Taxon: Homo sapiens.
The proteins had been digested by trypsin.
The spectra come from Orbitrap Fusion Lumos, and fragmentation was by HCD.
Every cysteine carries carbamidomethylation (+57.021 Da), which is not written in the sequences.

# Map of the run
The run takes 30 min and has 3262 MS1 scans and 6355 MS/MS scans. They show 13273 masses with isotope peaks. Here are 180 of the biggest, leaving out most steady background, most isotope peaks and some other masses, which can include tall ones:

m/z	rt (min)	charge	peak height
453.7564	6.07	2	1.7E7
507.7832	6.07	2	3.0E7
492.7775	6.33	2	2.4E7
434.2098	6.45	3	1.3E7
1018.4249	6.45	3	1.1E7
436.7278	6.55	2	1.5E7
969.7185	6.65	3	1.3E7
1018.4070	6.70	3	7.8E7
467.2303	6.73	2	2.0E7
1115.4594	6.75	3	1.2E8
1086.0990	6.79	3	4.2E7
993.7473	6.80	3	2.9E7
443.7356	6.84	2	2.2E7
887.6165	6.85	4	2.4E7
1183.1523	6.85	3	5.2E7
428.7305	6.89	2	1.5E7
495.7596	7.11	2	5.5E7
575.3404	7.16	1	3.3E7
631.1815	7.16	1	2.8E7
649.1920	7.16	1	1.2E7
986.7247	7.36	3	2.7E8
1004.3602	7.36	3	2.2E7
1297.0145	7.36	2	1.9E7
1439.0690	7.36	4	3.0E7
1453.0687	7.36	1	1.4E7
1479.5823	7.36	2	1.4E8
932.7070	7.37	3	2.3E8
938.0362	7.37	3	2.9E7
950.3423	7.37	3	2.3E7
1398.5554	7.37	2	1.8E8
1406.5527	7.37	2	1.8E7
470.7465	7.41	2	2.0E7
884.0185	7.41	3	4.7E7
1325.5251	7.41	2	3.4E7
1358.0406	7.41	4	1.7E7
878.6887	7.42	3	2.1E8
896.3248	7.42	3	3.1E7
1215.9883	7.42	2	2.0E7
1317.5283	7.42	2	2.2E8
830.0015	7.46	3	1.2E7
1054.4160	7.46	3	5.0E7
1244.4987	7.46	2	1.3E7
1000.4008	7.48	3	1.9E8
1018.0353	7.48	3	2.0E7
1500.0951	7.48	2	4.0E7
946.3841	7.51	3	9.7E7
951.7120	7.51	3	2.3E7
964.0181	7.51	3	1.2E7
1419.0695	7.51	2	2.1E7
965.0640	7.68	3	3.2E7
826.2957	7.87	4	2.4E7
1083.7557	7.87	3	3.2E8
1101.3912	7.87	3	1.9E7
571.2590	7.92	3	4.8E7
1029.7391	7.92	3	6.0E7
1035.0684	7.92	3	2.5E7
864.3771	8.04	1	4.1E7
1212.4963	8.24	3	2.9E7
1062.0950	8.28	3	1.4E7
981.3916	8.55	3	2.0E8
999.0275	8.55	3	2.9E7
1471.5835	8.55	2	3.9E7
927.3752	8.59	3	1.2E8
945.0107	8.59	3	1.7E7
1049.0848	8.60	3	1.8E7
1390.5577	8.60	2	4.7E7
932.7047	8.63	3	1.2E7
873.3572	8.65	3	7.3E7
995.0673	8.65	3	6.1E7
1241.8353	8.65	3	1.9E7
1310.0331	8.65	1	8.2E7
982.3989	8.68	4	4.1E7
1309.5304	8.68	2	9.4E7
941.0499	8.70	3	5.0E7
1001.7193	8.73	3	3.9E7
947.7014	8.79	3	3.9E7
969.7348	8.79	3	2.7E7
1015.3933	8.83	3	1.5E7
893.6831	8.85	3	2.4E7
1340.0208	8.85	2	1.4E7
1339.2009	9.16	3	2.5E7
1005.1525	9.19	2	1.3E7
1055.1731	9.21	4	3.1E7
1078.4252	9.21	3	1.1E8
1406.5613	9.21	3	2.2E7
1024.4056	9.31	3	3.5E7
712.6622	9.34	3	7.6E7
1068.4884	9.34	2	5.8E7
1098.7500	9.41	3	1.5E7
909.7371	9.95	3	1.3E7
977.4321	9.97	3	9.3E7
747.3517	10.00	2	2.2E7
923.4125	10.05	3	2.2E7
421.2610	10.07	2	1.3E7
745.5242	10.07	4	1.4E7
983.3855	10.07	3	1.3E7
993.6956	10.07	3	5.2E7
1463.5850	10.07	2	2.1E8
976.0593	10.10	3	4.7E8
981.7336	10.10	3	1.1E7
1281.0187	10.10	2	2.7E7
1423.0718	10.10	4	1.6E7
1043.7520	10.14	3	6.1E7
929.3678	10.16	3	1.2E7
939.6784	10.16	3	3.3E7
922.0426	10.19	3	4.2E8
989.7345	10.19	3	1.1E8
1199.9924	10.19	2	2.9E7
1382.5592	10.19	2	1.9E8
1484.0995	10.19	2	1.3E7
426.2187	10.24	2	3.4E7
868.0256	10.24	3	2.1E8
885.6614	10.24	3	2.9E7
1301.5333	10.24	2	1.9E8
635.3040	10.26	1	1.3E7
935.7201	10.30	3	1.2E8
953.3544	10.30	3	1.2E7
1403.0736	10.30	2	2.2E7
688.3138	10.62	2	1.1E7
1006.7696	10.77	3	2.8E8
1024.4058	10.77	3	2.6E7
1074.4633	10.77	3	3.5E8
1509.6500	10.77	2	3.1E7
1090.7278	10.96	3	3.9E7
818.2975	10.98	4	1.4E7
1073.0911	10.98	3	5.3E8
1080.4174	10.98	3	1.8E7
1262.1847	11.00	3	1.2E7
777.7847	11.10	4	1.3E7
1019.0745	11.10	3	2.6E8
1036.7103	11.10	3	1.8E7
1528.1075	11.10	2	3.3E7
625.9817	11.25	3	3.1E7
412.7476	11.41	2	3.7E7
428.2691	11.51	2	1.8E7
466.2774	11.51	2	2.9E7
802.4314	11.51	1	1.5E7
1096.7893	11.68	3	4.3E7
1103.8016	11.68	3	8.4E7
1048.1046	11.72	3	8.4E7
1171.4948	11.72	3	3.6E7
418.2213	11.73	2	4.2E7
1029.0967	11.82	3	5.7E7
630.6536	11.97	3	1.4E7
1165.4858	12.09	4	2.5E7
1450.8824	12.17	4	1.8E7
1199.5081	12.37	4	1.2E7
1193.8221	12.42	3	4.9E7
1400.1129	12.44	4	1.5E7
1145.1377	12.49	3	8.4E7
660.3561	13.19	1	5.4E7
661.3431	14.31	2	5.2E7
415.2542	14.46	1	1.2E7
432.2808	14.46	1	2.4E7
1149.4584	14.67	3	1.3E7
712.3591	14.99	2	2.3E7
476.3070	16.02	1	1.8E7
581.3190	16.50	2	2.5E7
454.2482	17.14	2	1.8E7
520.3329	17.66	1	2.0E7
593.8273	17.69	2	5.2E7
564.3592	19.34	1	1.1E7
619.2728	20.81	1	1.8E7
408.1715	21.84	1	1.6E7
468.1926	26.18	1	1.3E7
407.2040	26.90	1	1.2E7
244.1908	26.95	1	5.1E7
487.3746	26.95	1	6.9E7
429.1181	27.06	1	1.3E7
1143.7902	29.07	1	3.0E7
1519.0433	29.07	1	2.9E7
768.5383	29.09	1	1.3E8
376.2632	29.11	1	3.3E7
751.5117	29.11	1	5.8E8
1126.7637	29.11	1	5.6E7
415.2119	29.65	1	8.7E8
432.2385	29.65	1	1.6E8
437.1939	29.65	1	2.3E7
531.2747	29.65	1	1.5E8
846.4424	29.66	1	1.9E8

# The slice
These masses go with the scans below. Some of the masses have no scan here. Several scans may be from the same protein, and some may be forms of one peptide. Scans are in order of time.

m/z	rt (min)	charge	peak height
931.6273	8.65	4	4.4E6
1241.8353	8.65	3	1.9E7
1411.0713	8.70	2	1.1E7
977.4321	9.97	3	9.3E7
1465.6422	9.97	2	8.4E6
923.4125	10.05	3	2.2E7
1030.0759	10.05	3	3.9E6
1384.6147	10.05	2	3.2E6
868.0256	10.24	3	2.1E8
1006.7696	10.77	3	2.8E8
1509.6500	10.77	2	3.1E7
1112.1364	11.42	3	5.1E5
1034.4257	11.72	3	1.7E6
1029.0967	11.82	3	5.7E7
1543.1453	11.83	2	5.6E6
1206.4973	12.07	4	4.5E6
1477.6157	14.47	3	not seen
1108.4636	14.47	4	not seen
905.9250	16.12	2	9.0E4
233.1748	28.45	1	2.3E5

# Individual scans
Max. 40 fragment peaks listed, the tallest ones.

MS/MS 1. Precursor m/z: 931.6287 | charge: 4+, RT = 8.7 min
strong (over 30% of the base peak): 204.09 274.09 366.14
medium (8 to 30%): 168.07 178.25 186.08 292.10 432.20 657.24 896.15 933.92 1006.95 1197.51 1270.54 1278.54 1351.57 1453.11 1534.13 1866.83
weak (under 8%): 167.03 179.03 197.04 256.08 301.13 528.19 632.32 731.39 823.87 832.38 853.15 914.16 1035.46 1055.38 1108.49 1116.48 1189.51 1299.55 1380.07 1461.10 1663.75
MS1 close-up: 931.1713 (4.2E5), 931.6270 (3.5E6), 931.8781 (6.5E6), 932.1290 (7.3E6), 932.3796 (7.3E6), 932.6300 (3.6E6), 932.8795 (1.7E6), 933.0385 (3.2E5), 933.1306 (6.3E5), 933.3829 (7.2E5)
Putative IDs:
  HYTN(+2059.73)SSQDVTVPCR (confidence 90%)
Ions assigned:
168.07: HexNAc-2H2O oxonium
186.08: HexNAc-H2O oxonium
204.09: HexNAc oxonium
274.09: NeuAc-H2O oxonium
292.10: NeuAc oxonium
301.13: b2
366.14: HexHexNAc oxonium
432.20: y3
528.19: Hex2HexNAc oxonium
632.32: y5
657.24: HexHexNAcNeuAc oxonium
731.39: y6
832.38: Y0(2+)
933.92: Y1(2+)
1006.95: Y1+Fuc(2+)
1035.46: Y2(2+)
1108.49: Y2+Fuc(2+)
1116.48: Y3(2+)
1197.51: Y4(2+)
1278.54: Y5(2+)
1663.75: Y0
1866.83: Y1

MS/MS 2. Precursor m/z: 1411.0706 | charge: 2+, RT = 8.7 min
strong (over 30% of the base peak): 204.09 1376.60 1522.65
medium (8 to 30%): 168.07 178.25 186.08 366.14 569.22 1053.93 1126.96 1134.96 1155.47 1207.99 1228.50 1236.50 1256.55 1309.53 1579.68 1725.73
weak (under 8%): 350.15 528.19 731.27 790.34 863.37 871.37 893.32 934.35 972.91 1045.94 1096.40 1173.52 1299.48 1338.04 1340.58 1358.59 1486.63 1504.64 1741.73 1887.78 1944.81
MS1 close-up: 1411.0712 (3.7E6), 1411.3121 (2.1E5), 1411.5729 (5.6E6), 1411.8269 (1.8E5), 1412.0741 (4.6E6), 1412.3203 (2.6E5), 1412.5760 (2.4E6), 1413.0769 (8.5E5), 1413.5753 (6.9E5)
Putative IDs: none found

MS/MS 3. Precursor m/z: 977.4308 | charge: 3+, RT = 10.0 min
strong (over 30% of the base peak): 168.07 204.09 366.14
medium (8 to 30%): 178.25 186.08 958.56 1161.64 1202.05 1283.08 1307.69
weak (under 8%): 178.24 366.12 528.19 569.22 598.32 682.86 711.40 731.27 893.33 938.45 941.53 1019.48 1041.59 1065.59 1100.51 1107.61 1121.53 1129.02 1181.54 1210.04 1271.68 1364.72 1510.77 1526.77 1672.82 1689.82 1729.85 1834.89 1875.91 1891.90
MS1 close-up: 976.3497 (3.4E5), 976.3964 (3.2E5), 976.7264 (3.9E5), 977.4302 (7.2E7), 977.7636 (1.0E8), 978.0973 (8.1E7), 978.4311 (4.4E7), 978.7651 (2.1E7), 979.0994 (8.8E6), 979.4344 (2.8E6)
Putative IDs:
  TPLTAN(+1971.72)ITK (confidence 90%)
Ions assigned:
168.07: HexNAc-2H2O oxonium
186.08: HexNAc-H2O oxonium
204.09: HexNAc oxonium
366.14: HexHexNAc oxonium
528.19: Hex2HexNAc oxonium
598.32: b6
682.86: Y2(2+)
711.40: b7
958.56: Y0
1161.64: Y1
1307.69: Y1+Fuc
1364.72: Y2
1510.77: Y2+Fuc
1526.77: Y3

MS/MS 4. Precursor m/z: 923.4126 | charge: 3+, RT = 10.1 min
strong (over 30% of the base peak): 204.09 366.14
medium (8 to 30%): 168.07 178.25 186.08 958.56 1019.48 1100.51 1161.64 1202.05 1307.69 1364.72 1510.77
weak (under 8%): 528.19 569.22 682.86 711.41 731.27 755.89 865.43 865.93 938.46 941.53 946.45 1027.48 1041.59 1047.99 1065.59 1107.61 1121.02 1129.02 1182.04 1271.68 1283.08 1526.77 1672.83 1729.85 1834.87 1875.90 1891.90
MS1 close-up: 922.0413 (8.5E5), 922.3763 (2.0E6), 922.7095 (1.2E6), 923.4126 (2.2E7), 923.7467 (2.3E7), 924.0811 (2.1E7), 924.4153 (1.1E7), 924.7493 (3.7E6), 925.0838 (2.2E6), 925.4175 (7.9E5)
Putative IDs: unknown

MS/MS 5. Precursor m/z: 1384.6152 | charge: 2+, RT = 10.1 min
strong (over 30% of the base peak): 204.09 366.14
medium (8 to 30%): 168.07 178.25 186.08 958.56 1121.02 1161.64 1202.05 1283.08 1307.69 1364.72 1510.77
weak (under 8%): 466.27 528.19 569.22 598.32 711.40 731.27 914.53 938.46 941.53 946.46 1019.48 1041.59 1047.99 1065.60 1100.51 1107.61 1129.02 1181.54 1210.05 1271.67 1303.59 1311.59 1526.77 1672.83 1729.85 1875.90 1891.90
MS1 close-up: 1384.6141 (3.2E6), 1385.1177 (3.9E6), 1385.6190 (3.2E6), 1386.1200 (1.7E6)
Putative IDs:
  TPLTAN(+1809.67)ITK (confidence 90%)
Ions assigned:
168.07: HexNAc-2H2O oxonium
186.08: HexNAc-H2O oxonium
204.09: HexNAc oxonium
366.14: HexHexNAc oxonium
466.27: b5-H2O
528.19: Hex2HexNAc oxonium
598.32: b6
711.40: b7
958.56: Y0
1161.64: Y1
1307.69: Y1+Fuc
1364.72: Y2
1510.77: Y2+Fuc
1526.77: Y3

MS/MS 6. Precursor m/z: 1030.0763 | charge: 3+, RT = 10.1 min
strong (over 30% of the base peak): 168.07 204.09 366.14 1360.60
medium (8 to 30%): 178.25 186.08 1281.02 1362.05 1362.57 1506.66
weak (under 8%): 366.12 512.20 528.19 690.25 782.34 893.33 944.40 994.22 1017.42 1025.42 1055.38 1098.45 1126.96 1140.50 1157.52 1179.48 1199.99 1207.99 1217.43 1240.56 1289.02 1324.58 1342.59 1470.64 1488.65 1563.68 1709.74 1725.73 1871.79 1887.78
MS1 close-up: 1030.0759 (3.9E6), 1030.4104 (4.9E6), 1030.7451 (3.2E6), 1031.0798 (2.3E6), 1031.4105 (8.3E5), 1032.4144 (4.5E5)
Putative IDs: none found

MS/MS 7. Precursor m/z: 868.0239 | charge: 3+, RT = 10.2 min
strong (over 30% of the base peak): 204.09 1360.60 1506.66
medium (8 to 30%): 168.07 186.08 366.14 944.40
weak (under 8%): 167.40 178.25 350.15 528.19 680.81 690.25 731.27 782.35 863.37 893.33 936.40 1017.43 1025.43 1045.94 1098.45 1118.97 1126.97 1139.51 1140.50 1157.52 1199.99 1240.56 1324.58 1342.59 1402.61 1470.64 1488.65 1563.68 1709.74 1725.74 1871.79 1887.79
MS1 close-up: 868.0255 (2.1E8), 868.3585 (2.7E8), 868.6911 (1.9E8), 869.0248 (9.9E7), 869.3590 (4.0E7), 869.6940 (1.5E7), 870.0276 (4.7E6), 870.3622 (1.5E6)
Putative IDs: none found

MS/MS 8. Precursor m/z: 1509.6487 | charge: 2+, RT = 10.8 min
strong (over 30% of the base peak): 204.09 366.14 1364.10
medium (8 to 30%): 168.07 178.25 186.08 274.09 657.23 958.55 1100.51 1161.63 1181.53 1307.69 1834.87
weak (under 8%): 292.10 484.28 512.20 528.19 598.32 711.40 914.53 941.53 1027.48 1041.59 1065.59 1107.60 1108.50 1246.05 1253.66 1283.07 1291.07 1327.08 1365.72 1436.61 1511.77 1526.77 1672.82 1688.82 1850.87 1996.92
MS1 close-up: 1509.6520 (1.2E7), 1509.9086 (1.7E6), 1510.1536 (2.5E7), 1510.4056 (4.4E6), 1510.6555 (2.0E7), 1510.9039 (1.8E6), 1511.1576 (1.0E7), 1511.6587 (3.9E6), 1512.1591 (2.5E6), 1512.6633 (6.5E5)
Putative IDs:
  TPLTAN(+2059.73)ITK (confidence 90%)
Ions assigned:
168.07: HexNAc-2H2O oxonium
186.08: HexNAc-H2O oxonium
204.09: HexNAc oxonium
274.09: NeuAc-H2O oxonium
292.10: NeuAc oxonium
366.14: HexHexNAc oxonium
484.28: b5
512.20: HexHexNAcFuc oxonium
528.19: Hex2HexNAc oxonium
598.32: b6
657.23: HexHexNAcNeuAc oxonium
711.40: b7
958.55: Y0
1161.63: Y1
1307.69: Y1+Fuc
1526.77: Y3
1688.82: Y4
1850.87: Y5

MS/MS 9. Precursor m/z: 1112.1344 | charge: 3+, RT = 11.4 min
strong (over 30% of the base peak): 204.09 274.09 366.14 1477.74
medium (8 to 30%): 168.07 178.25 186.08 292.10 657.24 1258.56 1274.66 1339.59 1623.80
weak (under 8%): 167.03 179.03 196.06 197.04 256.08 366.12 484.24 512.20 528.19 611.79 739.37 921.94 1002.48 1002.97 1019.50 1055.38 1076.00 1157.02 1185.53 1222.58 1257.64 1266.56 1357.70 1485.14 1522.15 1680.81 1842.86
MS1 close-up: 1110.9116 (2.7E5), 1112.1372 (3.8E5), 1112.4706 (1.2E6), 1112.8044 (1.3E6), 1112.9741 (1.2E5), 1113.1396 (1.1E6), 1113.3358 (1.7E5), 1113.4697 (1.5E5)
Putative IDs: no peptide assigned

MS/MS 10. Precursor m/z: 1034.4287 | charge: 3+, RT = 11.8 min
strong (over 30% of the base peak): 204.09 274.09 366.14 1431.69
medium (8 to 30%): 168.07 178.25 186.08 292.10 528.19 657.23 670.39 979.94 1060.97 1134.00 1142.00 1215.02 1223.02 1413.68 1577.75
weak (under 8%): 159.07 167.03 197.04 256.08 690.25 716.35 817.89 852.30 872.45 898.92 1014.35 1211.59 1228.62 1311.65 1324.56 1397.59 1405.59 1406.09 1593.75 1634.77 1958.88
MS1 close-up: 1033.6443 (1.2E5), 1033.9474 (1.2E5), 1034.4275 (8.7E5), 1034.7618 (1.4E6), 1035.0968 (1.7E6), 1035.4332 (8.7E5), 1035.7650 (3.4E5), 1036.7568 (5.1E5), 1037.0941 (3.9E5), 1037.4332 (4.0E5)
Putative IDs:
  ENISDPTSPLR with an N-glycan of about 1873 Da, composition not settled (confidence 90%)
Ions assigned:
168.07: HexNAc-2H2O oxonium
186.08: HexNAc-H2O oxonium
204.09: HexNAc oxonium
274.09: NeuAc-H2O oxonium
292.10: NeuAc oxonium
366.14: HexHexNAc oxonium
528.19: Hex2HexNAc oxonium
657.23: HexHexNAcNeuAc oxonium
670.39: y6
716.35: Y1(2+)
817.89: Y2(2+)
872.45: y8
898.92: Y3(2+)
979.94: Y4(2+)
1060.97: Y5(2+)
1228.62: Y0
1431.69: Y1
1634.77: Y2
1958.88: Y4

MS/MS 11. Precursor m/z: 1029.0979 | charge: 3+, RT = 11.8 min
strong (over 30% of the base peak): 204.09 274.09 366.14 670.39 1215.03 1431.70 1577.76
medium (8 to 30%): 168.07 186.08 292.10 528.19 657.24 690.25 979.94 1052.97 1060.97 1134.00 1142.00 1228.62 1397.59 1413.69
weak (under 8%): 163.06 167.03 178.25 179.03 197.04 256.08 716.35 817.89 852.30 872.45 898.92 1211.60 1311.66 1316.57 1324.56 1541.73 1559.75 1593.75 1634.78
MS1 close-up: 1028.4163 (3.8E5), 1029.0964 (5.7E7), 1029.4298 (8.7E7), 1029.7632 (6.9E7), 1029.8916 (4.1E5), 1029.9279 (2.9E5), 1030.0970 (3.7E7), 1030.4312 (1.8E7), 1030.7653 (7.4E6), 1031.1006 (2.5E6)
Putative IDs:
  EN(+1856.66)ISDPTSPLR (confidence 90%)
Ions assigned:
168.07: HexNAc-2H2O oxonium
186.08: HexNAc-H2O oxonium
204.09: HexNAc oxonium
274.09: NeuAc-H2O oxonium
292.10: NeuAc oxonium
366.14: HexHexNAc oxonium
528.19: Hex2HexNAc oxonium
657.24: HexHexNAcNeuAc oxonium
670.39: y6
716.35: Y1(2+)
817.89: Y2(2+)
872.45: y8
898.92: Y3(2+)
979.94: Y4(2+)
1060.97: Y5(2+)
1228.62: Y0
1431.70: Y1
1577.76: Y1+Fuc
1634.78: Y2

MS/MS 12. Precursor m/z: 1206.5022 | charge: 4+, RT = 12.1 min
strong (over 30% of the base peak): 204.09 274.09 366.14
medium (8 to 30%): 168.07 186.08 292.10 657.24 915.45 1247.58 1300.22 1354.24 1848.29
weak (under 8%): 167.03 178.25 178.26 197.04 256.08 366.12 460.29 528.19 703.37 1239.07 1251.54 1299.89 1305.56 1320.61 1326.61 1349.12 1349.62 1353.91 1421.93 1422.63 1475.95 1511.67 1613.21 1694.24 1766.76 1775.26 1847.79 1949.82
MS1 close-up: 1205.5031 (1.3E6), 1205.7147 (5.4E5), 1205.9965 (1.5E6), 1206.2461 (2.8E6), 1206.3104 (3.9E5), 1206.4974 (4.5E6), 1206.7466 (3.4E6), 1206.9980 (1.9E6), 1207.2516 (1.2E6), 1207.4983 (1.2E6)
Putative IDs: unidentified

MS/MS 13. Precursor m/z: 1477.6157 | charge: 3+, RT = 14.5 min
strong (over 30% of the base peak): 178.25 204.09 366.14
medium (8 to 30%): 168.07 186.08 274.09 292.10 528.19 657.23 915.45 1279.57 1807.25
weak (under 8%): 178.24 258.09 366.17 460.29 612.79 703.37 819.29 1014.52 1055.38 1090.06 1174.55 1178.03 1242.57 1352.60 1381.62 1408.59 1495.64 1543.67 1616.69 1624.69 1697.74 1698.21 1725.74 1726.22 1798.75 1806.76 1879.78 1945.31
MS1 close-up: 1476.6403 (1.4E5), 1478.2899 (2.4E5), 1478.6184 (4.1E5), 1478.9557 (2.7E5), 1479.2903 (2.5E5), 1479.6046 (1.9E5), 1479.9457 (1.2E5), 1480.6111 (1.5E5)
Putative IDs:
  GLTFQQNASSM(+15.99)CVPDQDTAIR, glycosylated (about 2076 Da of glycan, composition uncertain) (confidence 90%)
Ions assigned:
168.07: HexNAc-2H2O oxonium
186.08: HexNAc-H2O oxonium
204.09: HexNAc oxonium
274.09: NeuAc-H2O oxonium
292.10: NeuAc oxonium
366.14: HexHexNAc oxonium
460.29: y4
528.19: Hex2HexNAc oxonium
657.23: HexHexNAcNeuAc oxonium
703.37: y6
915.45: y8
1014.52: y9
1174.55: y10
1178.03: Y0(2+)
1279.57: Y1(2+)
1495.64: y13

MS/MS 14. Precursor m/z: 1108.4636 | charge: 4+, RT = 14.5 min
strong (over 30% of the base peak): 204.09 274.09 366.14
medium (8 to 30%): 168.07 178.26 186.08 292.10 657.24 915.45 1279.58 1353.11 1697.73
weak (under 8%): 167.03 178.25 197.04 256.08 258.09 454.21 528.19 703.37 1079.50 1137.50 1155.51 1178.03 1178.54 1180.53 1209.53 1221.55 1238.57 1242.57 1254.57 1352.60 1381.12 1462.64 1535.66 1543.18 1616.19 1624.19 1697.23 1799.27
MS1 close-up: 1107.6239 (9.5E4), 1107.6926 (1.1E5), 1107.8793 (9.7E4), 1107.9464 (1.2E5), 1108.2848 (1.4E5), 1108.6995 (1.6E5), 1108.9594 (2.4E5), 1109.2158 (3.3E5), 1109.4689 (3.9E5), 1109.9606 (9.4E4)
Putative IDs: unknown

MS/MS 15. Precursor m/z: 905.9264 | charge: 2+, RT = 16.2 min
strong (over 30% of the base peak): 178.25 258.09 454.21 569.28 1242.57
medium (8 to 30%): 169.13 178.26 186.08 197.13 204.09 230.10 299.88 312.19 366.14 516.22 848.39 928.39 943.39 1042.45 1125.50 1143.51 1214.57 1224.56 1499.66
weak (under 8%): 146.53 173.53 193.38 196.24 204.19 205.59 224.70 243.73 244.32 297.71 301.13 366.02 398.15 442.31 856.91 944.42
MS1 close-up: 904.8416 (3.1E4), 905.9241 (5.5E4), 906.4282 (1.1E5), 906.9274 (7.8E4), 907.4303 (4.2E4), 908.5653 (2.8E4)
Putative IDs:
  HYTNPSQDVTVPCPVP (confidence 99%)
Ions assigned:
197.13: y2-H2O
230.10: int. PC-CO
258.09: int. PC
301.13: b2
312.19: y3
454.21: y4-H2O
516.22: b4
569.28: y5
848.39: b15(2+)
943.39: b8
1042.45: b9
1125.50: b10-H2O
1143.51: b10
1224.56: b11-H2O
1242.57: b11
1499.66: b13

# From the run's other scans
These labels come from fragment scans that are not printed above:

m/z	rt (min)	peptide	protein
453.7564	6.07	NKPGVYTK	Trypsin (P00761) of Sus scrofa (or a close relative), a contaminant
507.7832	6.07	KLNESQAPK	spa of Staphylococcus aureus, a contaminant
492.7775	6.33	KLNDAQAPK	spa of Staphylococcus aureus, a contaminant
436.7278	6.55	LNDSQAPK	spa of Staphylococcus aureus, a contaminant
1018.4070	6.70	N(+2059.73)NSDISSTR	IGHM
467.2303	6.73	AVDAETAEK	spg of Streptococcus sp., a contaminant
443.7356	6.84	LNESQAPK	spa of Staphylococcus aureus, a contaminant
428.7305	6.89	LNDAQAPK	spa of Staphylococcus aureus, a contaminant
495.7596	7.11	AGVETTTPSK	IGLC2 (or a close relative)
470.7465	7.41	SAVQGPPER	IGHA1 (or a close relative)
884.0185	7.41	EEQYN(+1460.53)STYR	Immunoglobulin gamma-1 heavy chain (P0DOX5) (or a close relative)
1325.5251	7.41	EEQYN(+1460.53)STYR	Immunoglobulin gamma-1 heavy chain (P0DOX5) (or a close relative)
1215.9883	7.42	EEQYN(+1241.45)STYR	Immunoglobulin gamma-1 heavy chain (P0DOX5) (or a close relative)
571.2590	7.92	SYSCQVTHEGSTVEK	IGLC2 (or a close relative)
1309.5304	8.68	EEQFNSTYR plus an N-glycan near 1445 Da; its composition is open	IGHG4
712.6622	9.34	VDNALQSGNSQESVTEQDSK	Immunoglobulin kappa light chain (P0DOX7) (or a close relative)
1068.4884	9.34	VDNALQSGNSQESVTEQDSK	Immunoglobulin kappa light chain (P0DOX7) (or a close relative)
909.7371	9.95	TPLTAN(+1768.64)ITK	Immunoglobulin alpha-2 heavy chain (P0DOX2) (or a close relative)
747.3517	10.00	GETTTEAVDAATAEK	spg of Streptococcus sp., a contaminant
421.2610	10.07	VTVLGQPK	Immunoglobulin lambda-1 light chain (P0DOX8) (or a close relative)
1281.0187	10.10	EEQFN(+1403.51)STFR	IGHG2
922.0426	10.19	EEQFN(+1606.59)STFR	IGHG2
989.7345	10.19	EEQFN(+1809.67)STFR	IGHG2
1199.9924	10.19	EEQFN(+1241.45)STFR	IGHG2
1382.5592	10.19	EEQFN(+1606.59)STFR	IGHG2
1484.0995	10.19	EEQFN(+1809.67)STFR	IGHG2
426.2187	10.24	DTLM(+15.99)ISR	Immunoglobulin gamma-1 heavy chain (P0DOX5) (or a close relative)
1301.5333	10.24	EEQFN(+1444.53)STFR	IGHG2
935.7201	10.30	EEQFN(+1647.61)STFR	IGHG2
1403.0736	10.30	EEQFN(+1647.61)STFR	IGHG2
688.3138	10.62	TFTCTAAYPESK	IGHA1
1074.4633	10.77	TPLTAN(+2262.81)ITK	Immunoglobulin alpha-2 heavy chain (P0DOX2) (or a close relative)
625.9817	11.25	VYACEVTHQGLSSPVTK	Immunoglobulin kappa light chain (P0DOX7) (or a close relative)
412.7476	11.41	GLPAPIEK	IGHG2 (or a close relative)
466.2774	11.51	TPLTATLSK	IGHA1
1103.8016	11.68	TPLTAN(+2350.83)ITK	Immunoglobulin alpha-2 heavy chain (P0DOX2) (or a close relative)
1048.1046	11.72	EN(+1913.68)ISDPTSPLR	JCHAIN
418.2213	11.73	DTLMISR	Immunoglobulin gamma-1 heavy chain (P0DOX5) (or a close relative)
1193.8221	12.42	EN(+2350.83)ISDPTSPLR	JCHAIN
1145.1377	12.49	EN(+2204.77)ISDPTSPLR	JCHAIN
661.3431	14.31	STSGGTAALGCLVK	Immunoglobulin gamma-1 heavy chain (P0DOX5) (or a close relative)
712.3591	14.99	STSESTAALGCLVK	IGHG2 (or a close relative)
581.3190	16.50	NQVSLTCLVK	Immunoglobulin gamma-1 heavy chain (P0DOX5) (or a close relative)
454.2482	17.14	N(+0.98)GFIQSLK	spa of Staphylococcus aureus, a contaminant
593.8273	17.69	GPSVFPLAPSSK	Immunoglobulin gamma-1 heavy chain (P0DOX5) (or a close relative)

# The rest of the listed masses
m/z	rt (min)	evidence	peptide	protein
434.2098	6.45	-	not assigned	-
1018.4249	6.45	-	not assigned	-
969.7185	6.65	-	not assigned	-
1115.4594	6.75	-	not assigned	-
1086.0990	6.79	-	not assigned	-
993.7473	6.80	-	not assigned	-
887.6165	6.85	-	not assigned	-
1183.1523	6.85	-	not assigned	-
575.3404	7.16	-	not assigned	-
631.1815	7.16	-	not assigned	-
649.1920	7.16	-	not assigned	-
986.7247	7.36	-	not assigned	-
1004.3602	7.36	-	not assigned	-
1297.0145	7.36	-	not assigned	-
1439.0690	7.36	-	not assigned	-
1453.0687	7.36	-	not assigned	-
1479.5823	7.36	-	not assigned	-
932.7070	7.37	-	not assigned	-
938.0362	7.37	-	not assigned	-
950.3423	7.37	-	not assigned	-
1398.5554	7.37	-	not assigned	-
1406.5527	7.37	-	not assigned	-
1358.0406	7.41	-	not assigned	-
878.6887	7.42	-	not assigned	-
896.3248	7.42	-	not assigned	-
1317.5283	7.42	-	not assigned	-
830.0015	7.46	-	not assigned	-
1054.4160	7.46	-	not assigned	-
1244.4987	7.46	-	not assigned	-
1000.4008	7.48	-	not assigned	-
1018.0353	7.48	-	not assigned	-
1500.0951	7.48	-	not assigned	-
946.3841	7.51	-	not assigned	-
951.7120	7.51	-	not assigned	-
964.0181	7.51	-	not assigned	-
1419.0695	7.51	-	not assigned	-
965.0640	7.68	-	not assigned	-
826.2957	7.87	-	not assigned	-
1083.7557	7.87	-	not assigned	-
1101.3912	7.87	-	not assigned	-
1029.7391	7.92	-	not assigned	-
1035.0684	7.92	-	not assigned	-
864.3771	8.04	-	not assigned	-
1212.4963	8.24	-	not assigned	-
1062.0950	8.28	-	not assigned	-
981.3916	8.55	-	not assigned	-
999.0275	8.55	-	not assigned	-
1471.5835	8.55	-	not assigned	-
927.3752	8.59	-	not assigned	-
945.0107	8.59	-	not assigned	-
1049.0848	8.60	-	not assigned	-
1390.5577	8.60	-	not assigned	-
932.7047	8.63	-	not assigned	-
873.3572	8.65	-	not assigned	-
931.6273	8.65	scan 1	HYTN(+2059.73)SSQDVTVPCR	Immunoglobulin alpha-2 heavy chain (P0DOX2) (or a close relative)
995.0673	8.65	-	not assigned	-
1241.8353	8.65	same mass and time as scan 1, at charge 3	HYTN(+2059.73)SSQDVTVPCR	Immunoglobulin alpha-2 heavy chain (P0DOX2) (or a close relative)
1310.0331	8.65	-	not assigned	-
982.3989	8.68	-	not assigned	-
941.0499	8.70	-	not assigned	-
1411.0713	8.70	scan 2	not assigned	-
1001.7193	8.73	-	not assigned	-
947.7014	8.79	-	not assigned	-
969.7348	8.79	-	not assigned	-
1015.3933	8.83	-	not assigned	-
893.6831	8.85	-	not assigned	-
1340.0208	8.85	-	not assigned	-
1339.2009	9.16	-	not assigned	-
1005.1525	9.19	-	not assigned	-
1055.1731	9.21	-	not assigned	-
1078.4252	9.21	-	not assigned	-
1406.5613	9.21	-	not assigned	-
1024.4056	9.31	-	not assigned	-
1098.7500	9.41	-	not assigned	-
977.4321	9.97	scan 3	TPLTAN(+1971.72)ITK	Immunoglobulin alpha-2 heavy chain (P0DOX2) (or a close relative)
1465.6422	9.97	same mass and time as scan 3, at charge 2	TPLTAN(+1971.72)ITK	Immunoglobulin alpha-2 heavy chain (P0DOX2) (or a close relative)
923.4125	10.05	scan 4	not assigned	-
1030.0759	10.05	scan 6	not assigned	-
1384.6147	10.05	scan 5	TPLTAN(+1809.67)ITK	Immunoglobulin alpha-2 heavy chain (P0DOX2) (or a close relative)
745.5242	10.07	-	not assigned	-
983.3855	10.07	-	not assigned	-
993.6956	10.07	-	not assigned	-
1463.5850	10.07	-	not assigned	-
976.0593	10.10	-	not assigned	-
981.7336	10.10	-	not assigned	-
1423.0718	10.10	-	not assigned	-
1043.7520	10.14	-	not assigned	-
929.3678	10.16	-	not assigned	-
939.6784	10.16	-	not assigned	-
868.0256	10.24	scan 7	not assigned	-
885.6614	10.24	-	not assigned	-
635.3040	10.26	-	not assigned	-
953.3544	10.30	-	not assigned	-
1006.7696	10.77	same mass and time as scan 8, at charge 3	TPLTAN(+2059.73)ITK	Immunoglobulin alpha-2 heavy chain (P0DOX2) (or a close relative)
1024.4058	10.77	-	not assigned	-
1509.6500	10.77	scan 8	TPLTAN(+2059.73)ITK	Immunoglobulin alpha-2 heavy chain (P0DOX2) (or a close relative)
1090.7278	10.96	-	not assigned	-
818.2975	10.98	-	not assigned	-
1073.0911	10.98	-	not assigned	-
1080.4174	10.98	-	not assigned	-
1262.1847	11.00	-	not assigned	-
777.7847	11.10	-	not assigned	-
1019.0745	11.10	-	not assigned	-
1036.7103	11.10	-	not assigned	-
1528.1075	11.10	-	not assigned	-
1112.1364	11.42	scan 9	not assigned	-
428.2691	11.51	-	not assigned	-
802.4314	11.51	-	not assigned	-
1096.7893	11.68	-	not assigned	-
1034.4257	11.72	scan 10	ENISDPTSPLR with an N-glycan of about 1873 Da, composition not settled	JCHAIN
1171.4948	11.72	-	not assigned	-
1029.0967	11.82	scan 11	EN(+1856.66)ISDPTSPLR	JCHAIN
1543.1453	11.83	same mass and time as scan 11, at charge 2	EN(+1856.66)ISDPTSPLR	JCHAIN
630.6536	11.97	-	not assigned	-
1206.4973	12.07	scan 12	not assigned	-
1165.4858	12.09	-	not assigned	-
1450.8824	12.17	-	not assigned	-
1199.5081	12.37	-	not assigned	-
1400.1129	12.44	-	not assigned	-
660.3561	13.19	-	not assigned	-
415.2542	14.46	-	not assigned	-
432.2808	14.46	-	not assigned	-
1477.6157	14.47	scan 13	GLTFQQNASSM(+15.99)CVPDQDTAIR with an N-glycan of about 2076 Da, composition not settled	IGHM (or a close relative)
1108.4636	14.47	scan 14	not assigned	-
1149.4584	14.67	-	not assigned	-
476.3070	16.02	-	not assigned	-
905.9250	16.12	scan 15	HYTNPSQDVTVPCPVP	IGHA1
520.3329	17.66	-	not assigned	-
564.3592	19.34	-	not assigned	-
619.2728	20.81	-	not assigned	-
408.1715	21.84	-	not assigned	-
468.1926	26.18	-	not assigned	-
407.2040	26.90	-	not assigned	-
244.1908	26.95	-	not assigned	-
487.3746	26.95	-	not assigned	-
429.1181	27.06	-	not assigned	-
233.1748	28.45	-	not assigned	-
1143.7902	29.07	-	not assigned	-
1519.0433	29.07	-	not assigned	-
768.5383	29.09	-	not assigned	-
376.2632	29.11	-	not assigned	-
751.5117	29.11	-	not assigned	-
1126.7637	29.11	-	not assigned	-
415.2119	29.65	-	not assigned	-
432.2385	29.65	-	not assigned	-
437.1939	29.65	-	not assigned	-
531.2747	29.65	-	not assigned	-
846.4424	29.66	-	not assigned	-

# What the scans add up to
- Scans 1, 3, 5 and 8: 2 peptides of Immunoglobulin alpha-2 heavy chain (P0DOX2). These scans cover residues 204-217 and 315-323 of its 455 residues. Each could also come from a close relative.